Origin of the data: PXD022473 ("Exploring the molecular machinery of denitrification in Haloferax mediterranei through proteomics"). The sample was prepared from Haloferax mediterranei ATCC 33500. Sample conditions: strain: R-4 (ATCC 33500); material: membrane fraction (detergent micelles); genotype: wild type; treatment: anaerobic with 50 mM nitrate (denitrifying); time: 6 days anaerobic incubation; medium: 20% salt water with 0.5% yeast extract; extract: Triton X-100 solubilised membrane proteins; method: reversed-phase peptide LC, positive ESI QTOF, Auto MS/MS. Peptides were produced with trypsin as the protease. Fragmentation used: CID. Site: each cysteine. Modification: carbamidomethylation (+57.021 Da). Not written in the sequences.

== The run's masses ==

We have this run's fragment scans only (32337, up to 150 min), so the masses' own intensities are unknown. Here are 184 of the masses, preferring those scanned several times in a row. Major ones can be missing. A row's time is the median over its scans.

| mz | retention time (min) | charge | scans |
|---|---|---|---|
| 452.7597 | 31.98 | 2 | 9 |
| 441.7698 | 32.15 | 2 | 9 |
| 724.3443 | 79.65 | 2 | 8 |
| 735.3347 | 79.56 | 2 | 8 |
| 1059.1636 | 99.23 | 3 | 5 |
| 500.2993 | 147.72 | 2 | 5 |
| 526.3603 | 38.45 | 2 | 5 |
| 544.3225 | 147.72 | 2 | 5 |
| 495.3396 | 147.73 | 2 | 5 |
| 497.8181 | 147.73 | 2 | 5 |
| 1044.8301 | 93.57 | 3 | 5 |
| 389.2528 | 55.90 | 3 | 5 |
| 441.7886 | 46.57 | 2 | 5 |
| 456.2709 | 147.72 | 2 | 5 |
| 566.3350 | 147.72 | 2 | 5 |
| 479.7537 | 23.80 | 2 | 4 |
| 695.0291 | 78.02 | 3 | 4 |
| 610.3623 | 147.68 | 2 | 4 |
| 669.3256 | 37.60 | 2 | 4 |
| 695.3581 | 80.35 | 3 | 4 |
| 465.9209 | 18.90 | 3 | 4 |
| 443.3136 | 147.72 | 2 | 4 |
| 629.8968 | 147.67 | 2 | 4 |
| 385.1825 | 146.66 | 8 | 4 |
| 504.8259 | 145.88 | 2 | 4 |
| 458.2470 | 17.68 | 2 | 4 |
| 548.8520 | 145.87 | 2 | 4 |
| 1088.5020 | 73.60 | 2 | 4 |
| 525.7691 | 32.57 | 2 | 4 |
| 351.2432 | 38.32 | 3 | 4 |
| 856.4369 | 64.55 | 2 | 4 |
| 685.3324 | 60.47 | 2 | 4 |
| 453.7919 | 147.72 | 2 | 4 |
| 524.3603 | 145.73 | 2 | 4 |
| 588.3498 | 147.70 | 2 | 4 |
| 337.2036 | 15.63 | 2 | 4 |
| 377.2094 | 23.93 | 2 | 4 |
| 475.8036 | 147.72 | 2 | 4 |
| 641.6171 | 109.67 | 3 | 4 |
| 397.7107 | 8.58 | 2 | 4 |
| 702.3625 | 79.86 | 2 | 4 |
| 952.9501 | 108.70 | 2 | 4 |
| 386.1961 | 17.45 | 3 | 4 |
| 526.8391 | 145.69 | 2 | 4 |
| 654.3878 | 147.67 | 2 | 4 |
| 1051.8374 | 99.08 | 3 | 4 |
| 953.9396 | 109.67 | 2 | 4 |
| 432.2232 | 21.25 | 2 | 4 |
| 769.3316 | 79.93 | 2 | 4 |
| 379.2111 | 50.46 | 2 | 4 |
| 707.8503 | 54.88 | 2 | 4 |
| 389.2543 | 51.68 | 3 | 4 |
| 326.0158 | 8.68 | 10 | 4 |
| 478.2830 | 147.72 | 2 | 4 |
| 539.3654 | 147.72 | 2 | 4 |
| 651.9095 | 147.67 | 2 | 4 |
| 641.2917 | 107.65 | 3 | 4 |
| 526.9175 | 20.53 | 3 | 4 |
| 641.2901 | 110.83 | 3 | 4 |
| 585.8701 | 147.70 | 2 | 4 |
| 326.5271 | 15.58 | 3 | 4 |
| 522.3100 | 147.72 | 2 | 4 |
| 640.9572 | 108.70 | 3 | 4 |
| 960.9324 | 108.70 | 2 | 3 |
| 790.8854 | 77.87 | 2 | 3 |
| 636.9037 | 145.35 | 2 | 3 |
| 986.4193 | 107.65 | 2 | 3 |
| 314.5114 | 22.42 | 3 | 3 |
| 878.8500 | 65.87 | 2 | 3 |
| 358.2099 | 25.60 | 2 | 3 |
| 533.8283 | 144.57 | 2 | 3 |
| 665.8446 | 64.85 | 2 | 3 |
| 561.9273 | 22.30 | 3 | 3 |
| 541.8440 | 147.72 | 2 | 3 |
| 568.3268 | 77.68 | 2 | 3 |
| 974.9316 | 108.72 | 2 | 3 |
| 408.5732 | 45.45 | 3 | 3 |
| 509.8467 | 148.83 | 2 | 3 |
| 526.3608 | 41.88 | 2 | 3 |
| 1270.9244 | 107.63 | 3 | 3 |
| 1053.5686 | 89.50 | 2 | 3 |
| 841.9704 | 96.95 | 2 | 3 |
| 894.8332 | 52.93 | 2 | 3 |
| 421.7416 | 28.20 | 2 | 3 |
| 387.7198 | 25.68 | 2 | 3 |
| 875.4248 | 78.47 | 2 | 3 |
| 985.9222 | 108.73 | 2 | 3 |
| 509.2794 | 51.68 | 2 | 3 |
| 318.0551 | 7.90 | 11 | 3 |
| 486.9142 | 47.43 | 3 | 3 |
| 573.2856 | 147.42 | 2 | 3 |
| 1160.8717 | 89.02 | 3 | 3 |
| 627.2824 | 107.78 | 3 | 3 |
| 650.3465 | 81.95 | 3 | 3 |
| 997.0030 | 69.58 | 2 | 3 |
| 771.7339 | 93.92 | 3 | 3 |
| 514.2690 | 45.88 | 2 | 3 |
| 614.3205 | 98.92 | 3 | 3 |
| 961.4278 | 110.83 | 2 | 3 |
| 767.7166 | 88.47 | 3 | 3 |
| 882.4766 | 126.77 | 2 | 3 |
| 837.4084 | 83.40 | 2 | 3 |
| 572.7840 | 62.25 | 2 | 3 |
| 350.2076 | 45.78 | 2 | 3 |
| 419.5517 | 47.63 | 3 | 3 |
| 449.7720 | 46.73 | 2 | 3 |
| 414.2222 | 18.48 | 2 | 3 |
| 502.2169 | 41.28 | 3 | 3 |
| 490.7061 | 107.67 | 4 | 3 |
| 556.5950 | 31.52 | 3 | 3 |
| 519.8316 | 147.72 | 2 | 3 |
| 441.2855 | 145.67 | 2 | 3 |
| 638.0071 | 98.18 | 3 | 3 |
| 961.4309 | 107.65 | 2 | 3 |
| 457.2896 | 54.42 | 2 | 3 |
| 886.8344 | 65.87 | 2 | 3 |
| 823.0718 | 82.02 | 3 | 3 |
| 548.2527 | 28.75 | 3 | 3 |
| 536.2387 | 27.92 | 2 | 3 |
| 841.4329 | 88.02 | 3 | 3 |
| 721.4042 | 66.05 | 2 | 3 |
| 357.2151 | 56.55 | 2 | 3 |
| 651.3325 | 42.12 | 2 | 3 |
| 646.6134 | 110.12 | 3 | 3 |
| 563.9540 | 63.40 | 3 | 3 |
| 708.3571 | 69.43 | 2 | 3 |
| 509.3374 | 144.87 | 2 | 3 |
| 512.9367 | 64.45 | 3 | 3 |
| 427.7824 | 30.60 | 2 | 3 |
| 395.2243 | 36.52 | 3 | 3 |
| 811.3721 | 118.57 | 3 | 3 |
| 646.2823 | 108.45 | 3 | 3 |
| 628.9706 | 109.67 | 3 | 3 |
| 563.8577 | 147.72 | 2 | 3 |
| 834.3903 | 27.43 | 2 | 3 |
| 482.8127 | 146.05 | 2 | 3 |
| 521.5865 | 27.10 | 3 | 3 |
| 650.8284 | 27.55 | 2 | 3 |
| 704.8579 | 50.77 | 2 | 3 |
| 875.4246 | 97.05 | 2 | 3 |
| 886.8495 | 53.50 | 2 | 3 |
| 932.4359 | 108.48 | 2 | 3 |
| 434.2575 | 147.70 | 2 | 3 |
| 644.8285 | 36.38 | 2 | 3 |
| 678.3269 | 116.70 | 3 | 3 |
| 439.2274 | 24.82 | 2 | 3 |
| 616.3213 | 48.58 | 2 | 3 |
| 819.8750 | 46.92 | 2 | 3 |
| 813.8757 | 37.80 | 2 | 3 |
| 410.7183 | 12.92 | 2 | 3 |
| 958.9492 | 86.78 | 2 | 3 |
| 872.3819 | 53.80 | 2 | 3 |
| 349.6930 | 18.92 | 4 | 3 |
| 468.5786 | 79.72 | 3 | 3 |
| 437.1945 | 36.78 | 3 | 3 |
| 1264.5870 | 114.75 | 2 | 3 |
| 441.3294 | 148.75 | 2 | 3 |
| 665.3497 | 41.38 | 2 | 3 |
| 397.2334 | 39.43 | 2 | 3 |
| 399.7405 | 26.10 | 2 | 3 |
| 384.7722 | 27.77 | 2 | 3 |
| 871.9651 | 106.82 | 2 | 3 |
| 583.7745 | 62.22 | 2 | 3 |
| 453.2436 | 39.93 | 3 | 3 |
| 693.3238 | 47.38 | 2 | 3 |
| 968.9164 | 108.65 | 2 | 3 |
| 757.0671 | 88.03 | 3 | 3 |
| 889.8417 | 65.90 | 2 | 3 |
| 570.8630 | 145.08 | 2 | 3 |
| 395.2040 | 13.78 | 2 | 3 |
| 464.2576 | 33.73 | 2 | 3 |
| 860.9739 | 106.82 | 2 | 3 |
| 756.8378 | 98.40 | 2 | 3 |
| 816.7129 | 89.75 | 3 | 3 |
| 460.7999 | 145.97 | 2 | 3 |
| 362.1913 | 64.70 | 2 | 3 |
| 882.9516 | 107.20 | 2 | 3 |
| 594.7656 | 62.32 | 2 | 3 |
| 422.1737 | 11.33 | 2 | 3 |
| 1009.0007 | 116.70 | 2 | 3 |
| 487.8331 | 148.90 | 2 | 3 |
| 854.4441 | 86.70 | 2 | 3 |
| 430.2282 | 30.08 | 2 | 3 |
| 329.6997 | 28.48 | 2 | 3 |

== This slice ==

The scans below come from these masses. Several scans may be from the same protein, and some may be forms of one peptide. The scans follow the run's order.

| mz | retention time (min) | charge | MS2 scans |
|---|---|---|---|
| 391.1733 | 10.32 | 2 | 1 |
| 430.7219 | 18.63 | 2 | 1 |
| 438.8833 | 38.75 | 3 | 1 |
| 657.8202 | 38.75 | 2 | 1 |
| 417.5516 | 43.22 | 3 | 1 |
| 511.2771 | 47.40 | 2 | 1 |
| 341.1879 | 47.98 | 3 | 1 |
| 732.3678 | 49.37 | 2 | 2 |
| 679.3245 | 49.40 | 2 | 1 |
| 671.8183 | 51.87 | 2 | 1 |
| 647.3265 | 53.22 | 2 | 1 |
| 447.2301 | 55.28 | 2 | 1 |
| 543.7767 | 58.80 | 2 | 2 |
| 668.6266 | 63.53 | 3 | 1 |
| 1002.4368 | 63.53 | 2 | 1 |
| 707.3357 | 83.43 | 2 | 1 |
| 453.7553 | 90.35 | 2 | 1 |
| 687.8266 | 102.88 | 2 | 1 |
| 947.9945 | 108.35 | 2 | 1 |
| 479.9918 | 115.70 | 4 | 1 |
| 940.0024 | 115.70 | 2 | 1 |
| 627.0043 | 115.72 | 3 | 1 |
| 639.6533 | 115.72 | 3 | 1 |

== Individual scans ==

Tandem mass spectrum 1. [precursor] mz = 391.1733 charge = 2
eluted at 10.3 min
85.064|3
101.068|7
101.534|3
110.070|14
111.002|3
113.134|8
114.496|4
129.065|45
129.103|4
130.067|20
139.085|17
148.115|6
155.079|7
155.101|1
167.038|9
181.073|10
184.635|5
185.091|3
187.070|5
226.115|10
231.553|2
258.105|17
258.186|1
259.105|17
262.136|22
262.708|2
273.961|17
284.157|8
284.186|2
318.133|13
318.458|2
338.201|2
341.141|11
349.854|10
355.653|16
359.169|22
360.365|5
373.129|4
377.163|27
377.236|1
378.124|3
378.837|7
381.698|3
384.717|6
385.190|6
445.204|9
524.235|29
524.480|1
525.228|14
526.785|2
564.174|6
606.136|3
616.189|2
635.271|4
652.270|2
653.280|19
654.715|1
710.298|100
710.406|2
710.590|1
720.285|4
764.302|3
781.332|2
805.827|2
Possible sequences:
* AGEFDDK	0.98
Protein: A-type ATP synthase subunit C (atpC, I3R1C9)
Peak assignments: b2+ at 129.065 | y1-H2O+ at 129.103 | internal GE at 187.070 | b3+ at 258.105 | y2+ at 262.136 | y5-H2O++ at 318.133 | y6++ at 355.653 | y3+ at 377.163 | y4+ at 524.235 | y5-H2O+ at 635.271 | y5+ at 653.280 | y6+ at 710.298 | p+ at 781.332

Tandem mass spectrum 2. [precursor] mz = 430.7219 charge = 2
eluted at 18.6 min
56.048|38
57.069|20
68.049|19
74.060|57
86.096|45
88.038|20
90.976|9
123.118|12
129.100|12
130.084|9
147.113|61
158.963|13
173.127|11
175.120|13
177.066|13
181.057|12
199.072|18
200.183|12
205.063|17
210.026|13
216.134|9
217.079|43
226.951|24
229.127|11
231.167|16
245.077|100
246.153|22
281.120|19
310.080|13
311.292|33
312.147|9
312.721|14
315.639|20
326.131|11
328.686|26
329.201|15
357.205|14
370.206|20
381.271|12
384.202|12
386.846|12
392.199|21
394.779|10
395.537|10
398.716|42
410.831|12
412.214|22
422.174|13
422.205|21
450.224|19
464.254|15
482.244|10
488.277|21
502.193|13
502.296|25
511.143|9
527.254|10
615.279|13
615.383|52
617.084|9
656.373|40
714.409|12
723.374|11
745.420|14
Possible sequences:
* M[Oxidation]GPAEIAR	0.90
Protein: A-type ATP synthase subunit C (atpC, I3R1C9)
Peak assignments: immonium L/I at 86.096 | y1+ at 175.120 | a2+ at 177.066 | b2+ at 205.063 | y2-NH3+ at 229.127 | y2+ at 246.153 | y6++ at 328.686 | y7++ at 357.205 | p-CH4SO++ at 398.716 | p-NH3++ at 422.205 | y4+ at 488.277 | b5+ at 502.193 | b6+ at 615.279 | y6+ at 656.373

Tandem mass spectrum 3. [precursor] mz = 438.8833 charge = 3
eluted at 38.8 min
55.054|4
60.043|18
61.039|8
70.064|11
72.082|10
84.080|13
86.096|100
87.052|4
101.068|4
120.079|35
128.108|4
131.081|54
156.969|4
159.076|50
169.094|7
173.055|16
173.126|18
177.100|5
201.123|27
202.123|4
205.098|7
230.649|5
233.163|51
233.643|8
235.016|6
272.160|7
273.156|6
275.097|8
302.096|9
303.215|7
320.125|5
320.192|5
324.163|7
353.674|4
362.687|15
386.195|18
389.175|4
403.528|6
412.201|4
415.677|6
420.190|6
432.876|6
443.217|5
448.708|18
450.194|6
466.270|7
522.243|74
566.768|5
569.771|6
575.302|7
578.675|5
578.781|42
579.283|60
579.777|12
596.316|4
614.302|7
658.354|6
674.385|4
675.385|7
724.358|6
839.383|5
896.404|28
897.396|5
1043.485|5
Possible sequences:
* SALFGDEEYRK	0.99
Protein: A-type ATP synthase subunit C (atpC, I3R1C9)
Peak assignments: immonium K-NH3 at 84.080 | immonium L/I at 86.096 | immonium F at 120.079 | a2+ at 131.081 | b2+ at 159.076 | internal GD at 173.055 | internal FG-CO at 177.100 | internal FG at 205.098 | y3++ at 233.643 | b3+ at 272.160 | internal GDE at 302.096 | y2+ at 303.215 | internal FGD at 320.125 | y5-H2O++ at 353.674 | y5++ at 362.687 | y6++ at 420.190 | p-H2O+++ at 432.876 | y7++ at 448.708 | y3+ at 466.270 | y8++ at 522.243 | y9-H2O++ at 569.771 | y9++ at 578.781 | y9++ iso1 at 579.283 | y10++ at 614.302 | y5+ at 724.358 | y6+ at 839.383 | y7+ at 896.404 | y8+ at 1043.485

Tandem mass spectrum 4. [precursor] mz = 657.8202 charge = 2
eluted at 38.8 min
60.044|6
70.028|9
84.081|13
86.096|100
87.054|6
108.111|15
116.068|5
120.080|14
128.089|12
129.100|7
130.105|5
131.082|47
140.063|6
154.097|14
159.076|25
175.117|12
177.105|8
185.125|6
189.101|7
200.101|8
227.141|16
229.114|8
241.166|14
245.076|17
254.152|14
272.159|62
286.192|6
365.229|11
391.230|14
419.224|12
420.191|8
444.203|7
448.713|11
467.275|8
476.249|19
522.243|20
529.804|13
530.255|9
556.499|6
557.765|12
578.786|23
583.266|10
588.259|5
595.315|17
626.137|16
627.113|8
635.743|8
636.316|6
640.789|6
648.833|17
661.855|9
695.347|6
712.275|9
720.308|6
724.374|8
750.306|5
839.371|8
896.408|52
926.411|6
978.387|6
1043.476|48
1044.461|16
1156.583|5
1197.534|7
The same neutral mass as scan 3, at another charge and at about the same time. Shared peaks include scan 3's b3+, y5+, y6++, y7+, y7++, y8+, y8++ and y9++.
Possible sequences:
* SALFGDEEYRK	0.99
Protein: A-type ATP synthase subunit C (atpC, I3R1C9)
Peak assignments: a1+ at 60.044 | immonium K-NH3 at 84.081 | immonium L/I at 86.096 | immonium F at 120.080 | y1-H2O+ at 129.100 | a2+ at 131.082 | b2+ at 159.076 | internal DE at 245.076 | b3-H2O+ at 254.152 | b3+ at 272.159 | y2-NH3+ at 286.192 | a4+ at 391.230 | b4+ at 419.224 | y6++ at 420.191 | y7++ at 448.713 | b5+ at 476.249 | y8++ at 522.243 | y9++ at 578.786 | y4+ at 595.315 | b7+ at 720.308 | y5+ at 724.374 | y7+ at 896.408 | y8+ at 1043.476 | y9+ at 1156.583

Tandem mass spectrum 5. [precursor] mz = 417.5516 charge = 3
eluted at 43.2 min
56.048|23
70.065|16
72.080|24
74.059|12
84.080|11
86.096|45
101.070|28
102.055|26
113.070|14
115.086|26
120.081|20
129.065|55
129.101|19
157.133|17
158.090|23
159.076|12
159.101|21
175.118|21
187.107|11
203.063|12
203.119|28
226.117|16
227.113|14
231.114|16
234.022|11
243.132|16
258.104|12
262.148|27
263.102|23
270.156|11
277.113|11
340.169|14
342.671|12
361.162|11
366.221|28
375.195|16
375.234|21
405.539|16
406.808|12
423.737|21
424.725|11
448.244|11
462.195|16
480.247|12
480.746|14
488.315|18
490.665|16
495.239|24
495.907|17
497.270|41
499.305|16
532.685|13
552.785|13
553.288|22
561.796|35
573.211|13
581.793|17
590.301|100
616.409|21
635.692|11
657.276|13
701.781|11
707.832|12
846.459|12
Against scan 1, the neutral mass is about 469.30 Da heavier. Recurring here: that scan's b2+ and b3+. Shifted by that mass, divided by the ion's charge: that scan's y3+ to 846.459 (y7+ here), y6++ to 590.301 (y10++ here).
Possible sequences:
* AGEFDDKLISR	0.99
Protein: A-type ATP synthase subunit C (atpC, I3R1C9)
Peak assignments: immonium K-NH3 at 84.080 | immonium L/I at 86.096 | a2+ at 101.070 | immonium E at 102.055 | immonium F at 120.081 | b2+ at 129.065 | y1-NH3+ at 158.090 | y1+ at 175.118 | b3+ at 258.104 | y2+ at 262.148 | internal FD at 263.102 | y6++ at 366.221 | y3+ at 375.234 | y7++ at 423.737 | y4+ at 488.315 | b9++ at 495.239 | y8++ at 497.270 | y9-H2O++ at 552.785 | y9-NH3++ at 553.288 | y9++ at 561.796 | y10-NH3++ at 581.793 | y10++ at 590.301 | y5+ at 616.409 | y7+ at 846.459

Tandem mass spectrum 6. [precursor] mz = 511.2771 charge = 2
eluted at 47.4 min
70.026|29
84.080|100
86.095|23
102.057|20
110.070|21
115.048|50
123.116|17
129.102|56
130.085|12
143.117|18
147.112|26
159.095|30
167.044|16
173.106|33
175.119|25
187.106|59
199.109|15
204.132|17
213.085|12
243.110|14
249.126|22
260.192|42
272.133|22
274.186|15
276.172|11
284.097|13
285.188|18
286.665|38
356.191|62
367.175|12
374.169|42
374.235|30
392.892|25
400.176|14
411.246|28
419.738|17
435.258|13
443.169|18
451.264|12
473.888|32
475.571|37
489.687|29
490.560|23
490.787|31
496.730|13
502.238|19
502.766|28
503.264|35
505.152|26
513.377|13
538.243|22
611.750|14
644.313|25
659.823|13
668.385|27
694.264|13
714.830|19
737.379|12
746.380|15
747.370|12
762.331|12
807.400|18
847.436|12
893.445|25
Possible sequences:
* KFDAWNIK	0.99
Protein: A-type ATP synthase subunit C (atpC, I3R1C9)
Peak assignments: immonium K-NH3 at 84.080 | immonium L/I at 86.095 | y1-H2O+ at 129.102 | y1-NH3+ at 130.085 | y1+ at 147.112 | immonium W at 159.095 | y2+ at 260.192 | b2+ at 276.172 | b3-NH3+ at 374.169 | y3+ at 374.235 | p-NH3++ at 502.766 | p-NH3++ iso1 at 503.264 | y6+ at 746.380 | y7+ at 893.445

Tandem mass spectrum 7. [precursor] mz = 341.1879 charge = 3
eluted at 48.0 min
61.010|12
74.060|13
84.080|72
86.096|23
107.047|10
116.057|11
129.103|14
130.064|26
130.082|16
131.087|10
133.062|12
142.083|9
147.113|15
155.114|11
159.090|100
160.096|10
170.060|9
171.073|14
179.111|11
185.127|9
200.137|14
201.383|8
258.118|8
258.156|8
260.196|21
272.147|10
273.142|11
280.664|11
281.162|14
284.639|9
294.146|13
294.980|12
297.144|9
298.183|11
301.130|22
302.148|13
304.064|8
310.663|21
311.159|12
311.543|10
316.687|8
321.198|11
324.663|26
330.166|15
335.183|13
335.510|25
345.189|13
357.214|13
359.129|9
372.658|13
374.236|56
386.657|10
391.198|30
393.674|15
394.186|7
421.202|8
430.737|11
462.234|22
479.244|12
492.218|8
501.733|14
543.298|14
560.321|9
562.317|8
Same neutral mass as scan 6, at another charge. The peaks in common include that scan's y1+, y2+ and y3+.
Possible sequences:
* KFDAWNIK	0.99
Protein: A-type ATP synthase subunit C (atpC, I3R1C9)
Peak assignments: y1++ at 74.060 | immonium K-NH3 at 84.080 | immonium L/I at 86.096 | y1-H2O+ at 129.103 | y1+ at 147.113 | immonium W at 159.090 | y3-NH3++ at 179.111 | y2+ at 260.196 | y4-NH3++ at 272.147 | y4++ at 280.664 | internal WN at 301.130 | b5++ at 324.663 | p-H2O+++ at 335.183 | p-NH3+++ at 335.510 | y3-NH3+ at 357.214 | y3+ at 374.236 | b3+ at 391.198 | b4+ at 462.234 | y4-NH3+ at 543.298 | y4+ at 560.321

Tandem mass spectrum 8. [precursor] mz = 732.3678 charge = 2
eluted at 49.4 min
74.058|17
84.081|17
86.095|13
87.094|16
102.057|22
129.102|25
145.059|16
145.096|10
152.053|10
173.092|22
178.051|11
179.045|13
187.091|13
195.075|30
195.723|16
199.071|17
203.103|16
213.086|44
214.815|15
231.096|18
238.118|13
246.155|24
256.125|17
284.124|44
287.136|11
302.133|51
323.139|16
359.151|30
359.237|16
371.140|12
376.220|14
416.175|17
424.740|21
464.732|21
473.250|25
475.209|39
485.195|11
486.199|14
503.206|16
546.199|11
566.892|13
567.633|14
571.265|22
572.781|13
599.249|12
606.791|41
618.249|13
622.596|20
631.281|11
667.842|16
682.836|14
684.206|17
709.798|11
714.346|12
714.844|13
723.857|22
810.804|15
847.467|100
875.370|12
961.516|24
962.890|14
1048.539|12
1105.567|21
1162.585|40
Possible sequences:
* [Acetyl]-STAGGSNPEYVIAR	0.90
Protein: A-type ATP synthase subunit C (atpC, I3R1C9)
Peak assignments: immonium L/I at 86.095 | a1+ at 102.057 | internal GS at 145.059 | internal TA-CO at 145.096 | internal TA at 173.092 | a2+ at 203.103 | b2-H2O+ at 213.086 | b2+ at 231.096 | y2+ at 246.155 | b3-H2O+ at 284.124 | internal TAGG at 287.136 | b3+ at 302.133 | b4+ at 359.151 | y3+ at 359.237 | internal YVI at 376.220 | b5+ at 416.175 | b6-H2O+ at 485.195 | b6+ at 503.206 | y11-H2O++ at 572.781 | b7-H2O+ at 599.249 | y13++ at 667.842 | p-NH3++ at 723.857 | y7+ at 847.467 | y8+ at 961.516 | y9+ at 1048.539 | y10+ at 1105.567 | y11+ at 1162.585

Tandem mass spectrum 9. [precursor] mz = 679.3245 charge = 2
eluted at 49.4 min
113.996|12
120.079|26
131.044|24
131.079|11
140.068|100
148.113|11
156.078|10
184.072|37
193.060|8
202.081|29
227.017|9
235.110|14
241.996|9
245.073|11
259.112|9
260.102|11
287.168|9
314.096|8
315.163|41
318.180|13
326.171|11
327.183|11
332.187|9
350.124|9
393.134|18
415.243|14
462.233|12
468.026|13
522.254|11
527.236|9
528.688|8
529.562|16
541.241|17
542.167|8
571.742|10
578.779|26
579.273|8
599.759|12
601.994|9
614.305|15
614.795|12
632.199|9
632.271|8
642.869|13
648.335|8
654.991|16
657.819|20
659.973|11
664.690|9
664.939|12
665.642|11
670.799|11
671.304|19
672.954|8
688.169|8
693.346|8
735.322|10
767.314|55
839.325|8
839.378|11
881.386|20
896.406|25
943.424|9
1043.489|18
Compared with scan 3, the neutral mass is about 43.01 Da heavier. The peaks in common include that scan's y6+, y7+, y8+, y9++ and y10++. Moved by the same mass: that scan's b2+ to 202.081, b3+ to 315.163.
Possible sequences:
* [Carbamyl]-SALFGDEEYRK	0.90
Protein: A-type ATP synthase subunit C (atpC, I3R1C9)
Peak assignments: immonium F at 120.079 | b1+ at 131.044 | b2-H2O+ at 184.072 | b2+ at 202.081 | a3+ at 287.168 | b3+ at 315.163 | internal LFG at 318.180 | b4+ at 462.233 | y9++ at 578.779 | y10++ at 614.305 | p-NH3++ at 670.799 | y6+ at 839.378 | y7+ at 896.406 | y8+ at 1043.489

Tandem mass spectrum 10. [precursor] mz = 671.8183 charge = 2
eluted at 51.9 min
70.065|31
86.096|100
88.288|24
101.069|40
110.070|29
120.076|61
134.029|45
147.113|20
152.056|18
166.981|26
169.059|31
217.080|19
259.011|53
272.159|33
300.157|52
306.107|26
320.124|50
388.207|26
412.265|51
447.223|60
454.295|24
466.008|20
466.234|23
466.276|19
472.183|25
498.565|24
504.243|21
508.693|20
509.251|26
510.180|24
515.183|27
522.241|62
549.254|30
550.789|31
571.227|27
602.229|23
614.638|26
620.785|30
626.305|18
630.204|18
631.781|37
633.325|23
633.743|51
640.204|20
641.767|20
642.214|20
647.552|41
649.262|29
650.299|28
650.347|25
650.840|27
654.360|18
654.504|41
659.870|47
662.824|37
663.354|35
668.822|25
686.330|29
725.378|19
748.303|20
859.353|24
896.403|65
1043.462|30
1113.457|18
Relative to scan 3, this peptide measures about 27.99 Da heavier. Recurring here: scan 3's y3+, y7+, y8+ and y8++. Moved by the same mass: scan 3's b3+ to 300.157.
Possible sequences:
* [Formyl]-SALFGDEEYRK	0.60
* S[Formyl]ALFGDEEYRK	0.30
* another sequence or form	0.10
Same sequence; the site is what is uncertain.
Protein: A-type ATP synthase subunit C (atpC, I3R1C9)
Peak assignments (first sequence): immonium L/I at 86.096 | y1+ at 147.113 | b2-H2O+ at 169.059 | a3+ at 272.159 | b3+ at 300.157 | internal FGD at 320.124 | b4+ at 447.223 | y3+ at 466.276 | b5+ at 504.243 | y8++ at 522.241 | p-H2O++ at 662.824 | b7+ at 748.303 | b8-H2O+ at 859.353 | y7+ at 896.403 | y8+ at 1043.462

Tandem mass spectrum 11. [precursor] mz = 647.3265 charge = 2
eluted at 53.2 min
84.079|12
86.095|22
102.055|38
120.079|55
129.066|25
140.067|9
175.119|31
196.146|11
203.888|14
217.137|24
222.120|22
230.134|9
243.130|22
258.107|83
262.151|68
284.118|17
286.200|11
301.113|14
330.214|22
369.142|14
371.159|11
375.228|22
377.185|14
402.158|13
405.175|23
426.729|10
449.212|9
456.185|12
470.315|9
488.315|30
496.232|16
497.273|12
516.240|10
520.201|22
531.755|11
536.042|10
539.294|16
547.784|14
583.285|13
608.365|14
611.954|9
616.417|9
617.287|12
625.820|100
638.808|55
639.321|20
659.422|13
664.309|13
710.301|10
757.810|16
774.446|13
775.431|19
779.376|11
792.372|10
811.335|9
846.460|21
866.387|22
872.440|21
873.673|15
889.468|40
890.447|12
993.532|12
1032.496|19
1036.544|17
Compared with scan 5, the neutral mass is about 43.01 Da heavier. Recurring here: that scan's b2+, b3+, y1+, y2+, y3+ and y4+. Moved by the same mass, divided by the ion's charge: that scan's y5+ to 659.422, y7+ to 889.468, y9++ to 583.285.
Possible sequences:
* AGEFDDK[Carbamyl]LISR	0.90
Protein: A-type ATP synthase subunit C (atpC, I3R1C9)
Peak assignments: immonium L/I at 86.095 | immonium E at 102.055 | immonium F at 120.079 | b2+ at 129.066 | y1+ at 175.119 | b3+ at 258.107 | y2+ at 262.151 | y5++ at 330.214 | y3+ at 375.228 | internal DDK[Carbamyl] at 402.158 | b4+ at 405.175 | y4-H2O+ at 470.315 | y4+ at 488.315 | b5+ at 520.201 | y9++ at 583.285 | p-NH3++ at 638.808 | y5+ at 659.422 | y6+ at 774.446 | y7-NH3+ at 872.440 | y7+ at 889.468 | b9+ at 1032.496 | y8+ at 1036.544

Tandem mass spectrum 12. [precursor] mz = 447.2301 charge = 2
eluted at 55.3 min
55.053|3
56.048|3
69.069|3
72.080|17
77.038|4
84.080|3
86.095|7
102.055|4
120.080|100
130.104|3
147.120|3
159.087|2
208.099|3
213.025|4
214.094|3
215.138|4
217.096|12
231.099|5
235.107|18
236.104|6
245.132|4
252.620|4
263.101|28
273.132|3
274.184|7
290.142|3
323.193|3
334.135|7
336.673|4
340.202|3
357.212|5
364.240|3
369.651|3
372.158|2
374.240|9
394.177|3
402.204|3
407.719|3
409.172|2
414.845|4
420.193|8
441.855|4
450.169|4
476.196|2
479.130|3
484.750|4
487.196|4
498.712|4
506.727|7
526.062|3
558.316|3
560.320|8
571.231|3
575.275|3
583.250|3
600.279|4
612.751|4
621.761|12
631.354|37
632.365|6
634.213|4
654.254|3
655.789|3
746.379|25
Against scan 7, this peptide measures about 128.10 Da lighter. Shared peaks include scan 7's y3+ and y4+. Shifted by that mass: scan 7's b3+ to 263.101 (b2+ here), b4+ to 334.135 (b3+ here).
Possible sequences:
* FDAWNIK	0.95
Protein: A-type ATP synthase subunit C (atpC, I3R1C9)
Peak assignments: immonium K-NH3 at 84.080 | immonium L/I at 86.095 | immonium F at 120.080 | a2+ at 235.107 | b2+ at 263.101 | b3+ at 334.135 | y3-NH3+ at 357.212 | y3+ at 374.240 | y4+ at 560.320 | y5+ at 631.354 | y6+ at 746.379

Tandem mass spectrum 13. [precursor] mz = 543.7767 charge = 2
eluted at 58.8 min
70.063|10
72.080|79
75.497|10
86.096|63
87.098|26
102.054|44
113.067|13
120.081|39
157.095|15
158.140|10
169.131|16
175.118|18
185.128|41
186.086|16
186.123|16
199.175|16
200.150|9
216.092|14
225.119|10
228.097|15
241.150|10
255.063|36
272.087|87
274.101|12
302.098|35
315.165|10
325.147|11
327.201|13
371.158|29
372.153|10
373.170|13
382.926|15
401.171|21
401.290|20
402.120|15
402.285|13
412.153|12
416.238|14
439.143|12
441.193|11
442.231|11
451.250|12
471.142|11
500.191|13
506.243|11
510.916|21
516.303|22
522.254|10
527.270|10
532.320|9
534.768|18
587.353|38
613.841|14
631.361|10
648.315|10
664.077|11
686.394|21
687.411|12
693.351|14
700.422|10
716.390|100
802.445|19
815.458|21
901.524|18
Possible sequences:
* [Formyl]-NEVEADLIR	0.85
* another sequence or form	0.15
Protein: A-type ATP synthase subunit C (atpC, I3R1C9)
Peak assignments: immonium V at 72.080 | immonium L/I at 86.096 | immonium E at 102.054 | y1+ at 175.118 | b2-NH3+ at 255.063 | b2+ at 272.087 | b3+ at 371.158 | y3+ at 401.290 | b4+ at 500.191 | p-H2O++ at 534.768 | y5+ at 587.353 | y6+ at 716.390 | y7+ at 815.458

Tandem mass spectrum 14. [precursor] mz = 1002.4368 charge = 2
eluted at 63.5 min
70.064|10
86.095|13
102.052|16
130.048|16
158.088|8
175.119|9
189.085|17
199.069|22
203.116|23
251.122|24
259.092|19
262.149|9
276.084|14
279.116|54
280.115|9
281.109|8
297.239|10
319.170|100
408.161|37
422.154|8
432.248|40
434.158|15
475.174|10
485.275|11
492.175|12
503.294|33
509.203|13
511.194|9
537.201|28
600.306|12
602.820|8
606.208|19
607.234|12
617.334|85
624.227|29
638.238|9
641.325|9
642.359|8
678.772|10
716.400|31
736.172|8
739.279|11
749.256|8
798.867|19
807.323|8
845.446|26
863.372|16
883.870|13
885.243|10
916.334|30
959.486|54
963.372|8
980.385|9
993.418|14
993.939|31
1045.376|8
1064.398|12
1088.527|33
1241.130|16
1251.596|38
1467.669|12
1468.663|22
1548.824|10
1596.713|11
Possible sequences:
* FMEESEYENEVNALGSR	0.99
Protein: A-type ATP synthase subunit C (atpC, I3R1C9)
Peak assignments: immonium L/I at 86.095 | y1+ at 175.119 | a2+ at 251.122 | internal EE at 259.092 | y2+ at 262.149 | b2+ at 279.116 | y3+ at 319.170 | b3+ at 408.161 | internal EYE at 422.154 | y4+ at 432.248 | y5-H2O+ at 485.275 | y5+ at 503.294 | a4+ at 509.203 | b4+ at 537.201 | y6-NH3+ at 600.306 | y6+ at 617.334 | b5+ at 624.227 | y7+ at 716.400 | y14++ at 798.867 | y8+ at 845.446 | y15++ at 863.372 | b7+ at 916.334 | y9+ at 959.486 | p-H2O++ at 993.418 | p-NH3++ at 993.939 | b8+ at 1045.376 | y10+ at 1088.527 | y11+ at 1251.596 | y13+ at 1467.669 | y13+ iso1 at 1468.663 | y14+ at 1596.713

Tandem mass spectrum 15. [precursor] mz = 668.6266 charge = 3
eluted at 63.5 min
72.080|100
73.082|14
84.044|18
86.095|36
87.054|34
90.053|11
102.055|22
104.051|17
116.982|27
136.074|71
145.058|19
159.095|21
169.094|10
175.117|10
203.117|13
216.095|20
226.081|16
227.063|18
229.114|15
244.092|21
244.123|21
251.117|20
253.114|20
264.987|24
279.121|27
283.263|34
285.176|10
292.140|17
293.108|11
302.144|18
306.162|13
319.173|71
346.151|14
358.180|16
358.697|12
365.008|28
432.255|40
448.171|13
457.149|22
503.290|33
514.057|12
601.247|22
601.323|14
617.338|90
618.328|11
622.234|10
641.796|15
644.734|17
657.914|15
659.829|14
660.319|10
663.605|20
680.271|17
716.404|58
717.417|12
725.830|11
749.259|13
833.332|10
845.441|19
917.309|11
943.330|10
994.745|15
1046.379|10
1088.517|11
Same neutral mass as scan 14, in a different charge state and at about the same time. The peaks in common include scan 14's y1+, y3+, y4+, y5+, y6+, y7+, y8+ and y10+.
Possible sequences:
* FMEESEYENEVNALGSR	0.99
Protein: A-type ATP synthase subunit C (atpC, I3R1C9)
Peak assignments: immonium V at 72.080 | immonium V iso1 at 73.082 | immonium E-H2O at 84.044 | immonium L/I at 86.095 | immonium N at 87.054 | immonium E at 102.055 | immonium M at 104.051 | immonium Y at 136.074 | y1+ at 175.117 | internal EN-CO at 216.095 | internal EN-H2O at 226.081 | internal EN at 244.092 | a2+ at 251.117 | b2+ at 279.121 | y3-NH3+ at 302.144 | y3+ at 319.173 | y4+ at 432.255 | y5+ at 503.290 | y6+ at 617.338 | y7+ at 716.404 | y13-NH3++ at 725.830 | y8+ at 845.441 | y10+ at 1088.517

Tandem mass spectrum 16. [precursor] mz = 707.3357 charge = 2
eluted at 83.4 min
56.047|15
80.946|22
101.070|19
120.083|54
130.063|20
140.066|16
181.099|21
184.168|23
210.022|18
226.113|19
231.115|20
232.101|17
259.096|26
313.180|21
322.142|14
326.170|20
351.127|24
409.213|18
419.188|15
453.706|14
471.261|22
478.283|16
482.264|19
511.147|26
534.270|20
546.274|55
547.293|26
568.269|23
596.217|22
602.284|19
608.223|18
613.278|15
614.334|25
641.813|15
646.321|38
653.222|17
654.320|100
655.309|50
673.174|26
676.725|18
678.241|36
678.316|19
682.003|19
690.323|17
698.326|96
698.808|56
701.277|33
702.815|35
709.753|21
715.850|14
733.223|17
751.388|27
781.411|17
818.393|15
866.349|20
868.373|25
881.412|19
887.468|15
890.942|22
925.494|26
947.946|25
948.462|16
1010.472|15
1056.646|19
Possible sequences: no reliable match

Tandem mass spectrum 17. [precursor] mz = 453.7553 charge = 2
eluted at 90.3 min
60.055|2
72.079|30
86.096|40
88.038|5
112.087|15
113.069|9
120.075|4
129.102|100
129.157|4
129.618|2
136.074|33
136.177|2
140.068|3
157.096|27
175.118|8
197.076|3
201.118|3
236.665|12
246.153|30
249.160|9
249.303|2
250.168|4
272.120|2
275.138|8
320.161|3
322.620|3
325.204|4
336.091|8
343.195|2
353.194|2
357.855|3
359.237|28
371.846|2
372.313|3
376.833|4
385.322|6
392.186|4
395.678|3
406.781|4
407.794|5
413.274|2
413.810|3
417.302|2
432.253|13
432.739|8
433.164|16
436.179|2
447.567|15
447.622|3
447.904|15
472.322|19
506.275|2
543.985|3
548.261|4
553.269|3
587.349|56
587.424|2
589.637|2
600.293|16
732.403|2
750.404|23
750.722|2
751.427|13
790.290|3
Possible sequences:
* [Carbamyl]-LYDLIAR	0.85
* another sequence or form	0.15
Protein: A-type ATP synthase subunit C (atpC, I3R1C9)
Peak assignments: immonium L/I at 86.096 | immonium D at 88.038 | immonium R-NH3 at 112.087 | a1+ at 129.102 | immonium Y at 136.074 | b1+ at 157.096 | y1+ at 175.118 | y4++ at 236.665 | y2+ at 246.153 | b2+ at 320.161 | y3+ at 359.237 | y4+ at 472.322 | b4+ at 548.261 | y5+ at 587.349 | b6+ at 732.403 | y6+ at 750.404

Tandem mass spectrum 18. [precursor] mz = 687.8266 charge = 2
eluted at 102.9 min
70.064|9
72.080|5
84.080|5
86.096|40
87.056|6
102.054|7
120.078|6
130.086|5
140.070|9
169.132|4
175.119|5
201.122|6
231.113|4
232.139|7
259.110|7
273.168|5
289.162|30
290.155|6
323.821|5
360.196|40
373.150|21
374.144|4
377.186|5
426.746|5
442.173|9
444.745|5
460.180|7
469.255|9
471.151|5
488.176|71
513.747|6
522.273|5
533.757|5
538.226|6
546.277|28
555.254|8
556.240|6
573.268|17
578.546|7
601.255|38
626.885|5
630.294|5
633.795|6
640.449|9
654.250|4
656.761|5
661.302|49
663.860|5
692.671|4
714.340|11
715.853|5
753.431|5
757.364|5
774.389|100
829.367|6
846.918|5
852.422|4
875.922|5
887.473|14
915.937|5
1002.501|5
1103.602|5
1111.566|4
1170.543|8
Possible sequences:
* [Gln->pyro-Glu]-QFNDILDWAGGR	0.99
Protein: A-type ATP synthase subunit C (atpC, I3R1C9)
Peak assignments: immonium L/I at 86.096 | immonium N at 87.056 | y1+ at 175.119 | a2+ at 231.113 | y2+ at 232.139 | b2+ at 259.110 | y3+ at 289.162 | y4+ at 360.196 | b3+ at 373.150 | a4+ at 460.180 | b4-NH3+ at 471.151 | b4+ at 488.176 | y5+ at 546.277 | a5+ at 573.268 | b5+ at 601.255 | y6+ at 661.302 | b6+ at 714.340 | y7-NH3+ at 757.364 | y7+ at 774.389 | b7+ at 829.367 | y8+ at 887.473 | y9+ at 1002.501

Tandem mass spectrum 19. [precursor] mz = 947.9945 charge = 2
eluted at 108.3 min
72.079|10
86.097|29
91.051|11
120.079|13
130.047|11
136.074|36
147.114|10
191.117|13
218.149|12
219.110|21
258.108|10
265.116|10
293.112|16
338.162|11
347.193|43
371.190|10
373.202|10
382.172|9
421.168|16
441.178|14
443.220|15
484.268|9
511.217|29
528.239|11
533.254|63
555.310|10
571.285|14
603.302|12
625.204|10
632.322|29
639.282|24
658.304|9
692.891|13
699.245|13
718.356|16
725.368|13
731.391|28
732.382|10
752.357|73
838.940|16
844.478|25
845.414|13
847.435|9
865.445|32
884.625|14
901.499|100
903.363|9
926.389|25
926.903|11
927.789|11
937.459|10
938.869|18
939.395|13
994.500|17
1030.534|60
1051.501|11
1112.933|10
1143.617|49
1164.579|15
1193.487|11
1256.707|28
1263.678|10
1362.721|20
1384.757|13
Possible sequences:
* AFYEQLLEGLVVGEEAK	0.99
Protein: A-type ATP synthase subunit C (atpC, I3R1C9)
Peak assignments: immonium V at 72.079 | immonium L/I at 86.097 | immonium F at 120.079 | immonium Y at 136.074 | y1+ at 147.114 | a2+ at 191.117 | y2+ at 218.149 | b2+ at 219.110 | internal EQ at 258.108 | internal YE-CO at 265.116 | internal YE at 293.112 | y3+ at 347.193 | internal EQL at 371.190 | b3+ at 382.172 | internal YEQ at 421.168 | b4+ at 511.217 | y5+ at 533.254 | y6+ at 632.322 | b5+ at 639.282 | y13++ at 692.891 | y7+ at 731.391 | b6+ at 752.357 | y15++ at 838.940 | y8+ at 844.478 | b7-H2O+ at 847.435 | b7+ at 865.445 | y9+ at 901.499 | b8+ at 994.500 | y10+ at 1030.534 | b9+ at 1051.501 | y11+ at 1143.617 | b10+ at 1164.579 | y12+ at 1256.707 | b11+ at 1263.678 | b12+ at 1362.721 | y13+ at 1384.757

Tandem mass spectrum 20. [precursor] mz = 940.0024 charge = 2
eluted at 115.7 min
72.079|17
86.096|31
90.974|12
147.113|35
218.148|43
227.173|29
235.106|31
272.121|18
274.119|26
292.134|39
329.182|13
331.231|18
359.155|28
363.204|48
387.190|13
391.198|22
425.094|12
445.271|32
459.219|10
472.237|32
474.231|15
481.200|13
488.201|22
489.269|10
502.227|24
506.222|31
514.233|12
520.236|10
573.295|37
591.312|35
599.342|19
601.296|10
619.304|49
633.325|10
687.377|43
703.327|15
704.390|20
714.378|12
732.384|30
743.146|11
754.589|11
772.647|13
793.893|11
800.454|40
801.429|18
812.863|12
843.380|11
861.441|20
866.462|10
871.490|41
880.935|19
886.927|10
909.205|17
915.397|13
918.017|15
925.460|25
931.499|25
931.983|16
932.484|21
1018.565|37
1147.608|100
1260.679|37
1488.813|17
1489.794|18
Possible sequences:
* FSGVDLIEFALNQNLAK	0.99
Protein: A-type ATP synthase subunit C (atpC, I3R1C9)
Peak assignments: immonium V at 72.079 | immonium L/I at 86.096 | y1+ at 147.113 | y2+ at 218.148 | internal LI at 227.173 | b2+ at 235.106 | internal GVD at 272.121 | b3-H2O+ at 274.119 | b3+ at 292.134 | y3+ at 331.231 | internal SGVD at 359.155 | b4+ at 391.198 | y4+ at 445.271 | b5-H2O+ at 488.201 | b5+ at 506.222 | a6+ at 591.312 | b6-H2O+ at 601.296 | b6+ at 619.304 | y6+ at 687.377 | a7+ at 704.390 | b7-H2O+ at 714.378 | b7+ at 732.384 | y7+ at 800.454 | b8+ at 861.441 | y16++ at 866.462 | y8+ at 871.490 | p-NH3++ at 931.499 | y9+ at 1018.565 | y10+ at 1147.608 | y11+ at 1260.679 | y13+ at 1488.813

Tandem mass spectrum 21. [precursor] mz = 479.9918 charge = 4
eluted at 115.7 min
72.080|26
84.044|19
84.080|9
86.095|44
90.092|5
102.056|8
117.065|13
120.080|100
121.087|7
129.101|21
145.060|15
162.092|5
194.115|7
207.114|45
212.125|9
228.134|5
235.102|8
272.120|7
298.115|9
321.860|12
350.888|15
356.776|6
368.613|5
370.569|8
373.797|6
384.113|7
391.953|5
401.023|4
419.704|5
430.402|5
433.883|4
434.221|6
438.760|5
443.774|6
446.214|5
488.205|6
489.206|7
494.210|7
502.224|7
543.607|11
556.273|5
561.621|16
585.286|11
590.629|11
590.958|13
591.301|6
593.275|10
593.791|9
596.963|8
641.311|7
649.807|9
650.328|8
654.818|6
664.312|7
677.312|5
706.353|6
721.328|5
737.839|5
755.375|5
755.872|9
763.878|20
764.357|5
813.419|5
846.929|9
Possible sequences: unassigned

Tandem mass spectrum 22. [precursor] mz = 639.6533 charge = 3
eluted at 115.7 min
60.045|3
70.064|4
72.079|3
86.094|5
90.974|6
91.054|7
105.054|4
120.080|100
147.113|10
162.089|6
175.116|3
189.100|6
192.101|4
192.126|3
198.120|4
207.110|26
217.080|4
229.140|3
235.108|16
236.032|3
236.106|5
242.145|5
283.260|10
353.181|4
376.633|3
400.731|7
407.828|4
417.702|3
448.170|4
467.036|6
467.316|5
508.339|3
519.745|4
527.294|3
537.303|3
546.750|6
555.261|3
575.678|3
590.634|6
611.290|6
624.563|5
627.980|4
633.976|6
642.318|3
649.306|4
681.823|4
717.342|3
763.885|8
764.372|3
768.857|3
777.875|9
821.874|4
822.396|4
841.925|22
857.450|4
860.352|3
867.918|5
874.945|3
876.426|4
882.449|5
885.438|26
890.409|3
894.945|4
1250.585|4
Possible sequences: unknown

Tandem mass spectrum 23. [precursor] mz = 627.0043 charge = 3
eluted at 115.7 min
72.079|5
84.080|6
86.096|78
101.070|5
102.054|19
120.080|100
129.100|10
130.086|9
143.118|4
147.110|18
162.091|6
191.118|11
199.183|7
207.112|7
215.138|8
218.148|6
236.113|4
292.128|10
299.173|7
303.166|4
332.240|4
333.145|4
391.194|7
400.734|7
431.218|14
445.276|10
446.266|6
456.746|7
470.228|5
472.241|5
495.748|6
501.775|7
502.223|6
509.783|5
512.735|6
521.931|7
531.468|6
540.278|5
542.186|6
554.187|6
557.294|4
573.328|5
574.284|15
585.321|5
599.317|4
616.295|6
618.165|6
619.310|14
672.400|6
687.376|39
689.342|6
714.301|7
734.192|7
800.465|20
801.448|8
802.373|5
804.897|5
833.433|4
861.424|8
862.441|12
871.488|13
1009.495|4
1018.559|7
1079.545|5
Same neutral mass as scan 20, at another charge and at about the same time. The peaks in common include scan 20's b8+, y1+, y2+, y4+, y6+, y7+, y8+ and y9+.
Possible sequences:
* FSGVDLIEFALNQNLAK	0.99
Protein: A-type ATP synthase subunit C (atpC, I3R1C9)
Peak assignments: immonium V at 72.079 | immonium K-NH3 at 84.080 | immonium L/I at 86.096 | immonium Q at 101.070 | immonium E at 102.054 | immonium F at 120.080 | y1-H2O+ at 129.100 | y1-NH3+ at 130.086 | y1+ at 147.110 | a2+ at 207.112 | y2+ at 218.148 | b3+ at 292.128 | b4+ at 391.194 | y7++ at 400.734 | y4+ at 445.276 | y9++ at 509.783 | y5+ at 573.328 | b6+ at 619.310 | y6+ at 687.376 | y7+ at 800.465 | a8+ at 833.433 | b8+ at 861.424 | y8+ at 871.488 | y9+ at 1018.559 | b10+ at 1079.545

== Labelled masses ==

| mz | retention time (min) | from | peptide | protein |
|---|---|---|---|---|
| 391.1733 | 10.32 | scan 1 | AGEFDDK | atpC |
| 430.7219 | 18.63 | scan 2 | M[Oxidation]GPAEIAR | atpC |
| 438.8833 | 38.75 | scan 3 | SALFGDEEYRK | atpC |
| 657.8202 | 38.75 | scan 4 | SALFGDEEYRK | atpC |
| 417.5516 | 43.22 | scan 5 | AGEFDDKLISR | atpC |
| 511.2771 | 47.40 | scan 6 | KFDAWNIK | atpC |
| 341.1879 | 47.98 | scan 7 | KFDAWNIK | atpC |
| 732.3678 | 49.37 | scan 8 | [Acetyl]-STAGGSNPEYVIAR | atpC |
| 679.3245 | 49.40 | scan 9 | [Carbamyl]-SALFGDEEYRK | atpC |
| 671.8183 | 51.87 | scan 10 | [Formyl]-SALFGDEEYRK (site uncertain) | atpC |
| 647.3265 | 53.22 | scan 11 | AGEFDDK[Carbamyl]LISR | atpC |
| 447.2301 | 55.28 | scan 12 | FDAWNIK | atpC |
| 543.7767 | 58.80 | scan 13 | [Formyl]-NEVEADLIR | atpC |
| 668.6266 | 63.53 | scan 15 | FMEESEYENEVNALGSR | atpC |
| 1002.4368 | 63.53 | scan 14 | FMEESEYENEVNALGSR | atpC |
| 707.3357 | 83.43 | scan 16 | unknown | - |
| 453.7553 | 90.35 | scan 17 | [Carbamyl]-LYDLIAR | atpC |
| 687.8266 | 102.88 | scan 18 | [Gln->pyro-Glu]-QFNDILDWAGGR | atpC |
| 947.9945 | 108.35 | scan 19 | AFYEQLLEGLVVGEEAK | atpC |
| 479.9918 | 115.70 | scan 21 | unknown | - |
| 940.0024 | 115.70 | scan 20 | FSGVDLIEFALNQNLAK | atpC |
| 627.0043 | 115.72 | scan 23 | FSGVDLIEFALNQNLAK | atpC |
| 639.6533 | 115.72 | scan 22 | unknown | - |

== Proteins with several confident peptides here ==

- Scans 1, 2, 3, 4, 5, 6, 7, 8, 9, 10, 11, 12, 13, 14, 15, 17, 18, 19, 20 and 23: 13 peptides of A-type ATP synthase subunit C (atpC, I3R1C9). These scans cover residues 2-15, 21-31, 35-95, 99-106, 119-138 and 184-200 of its 348 residues.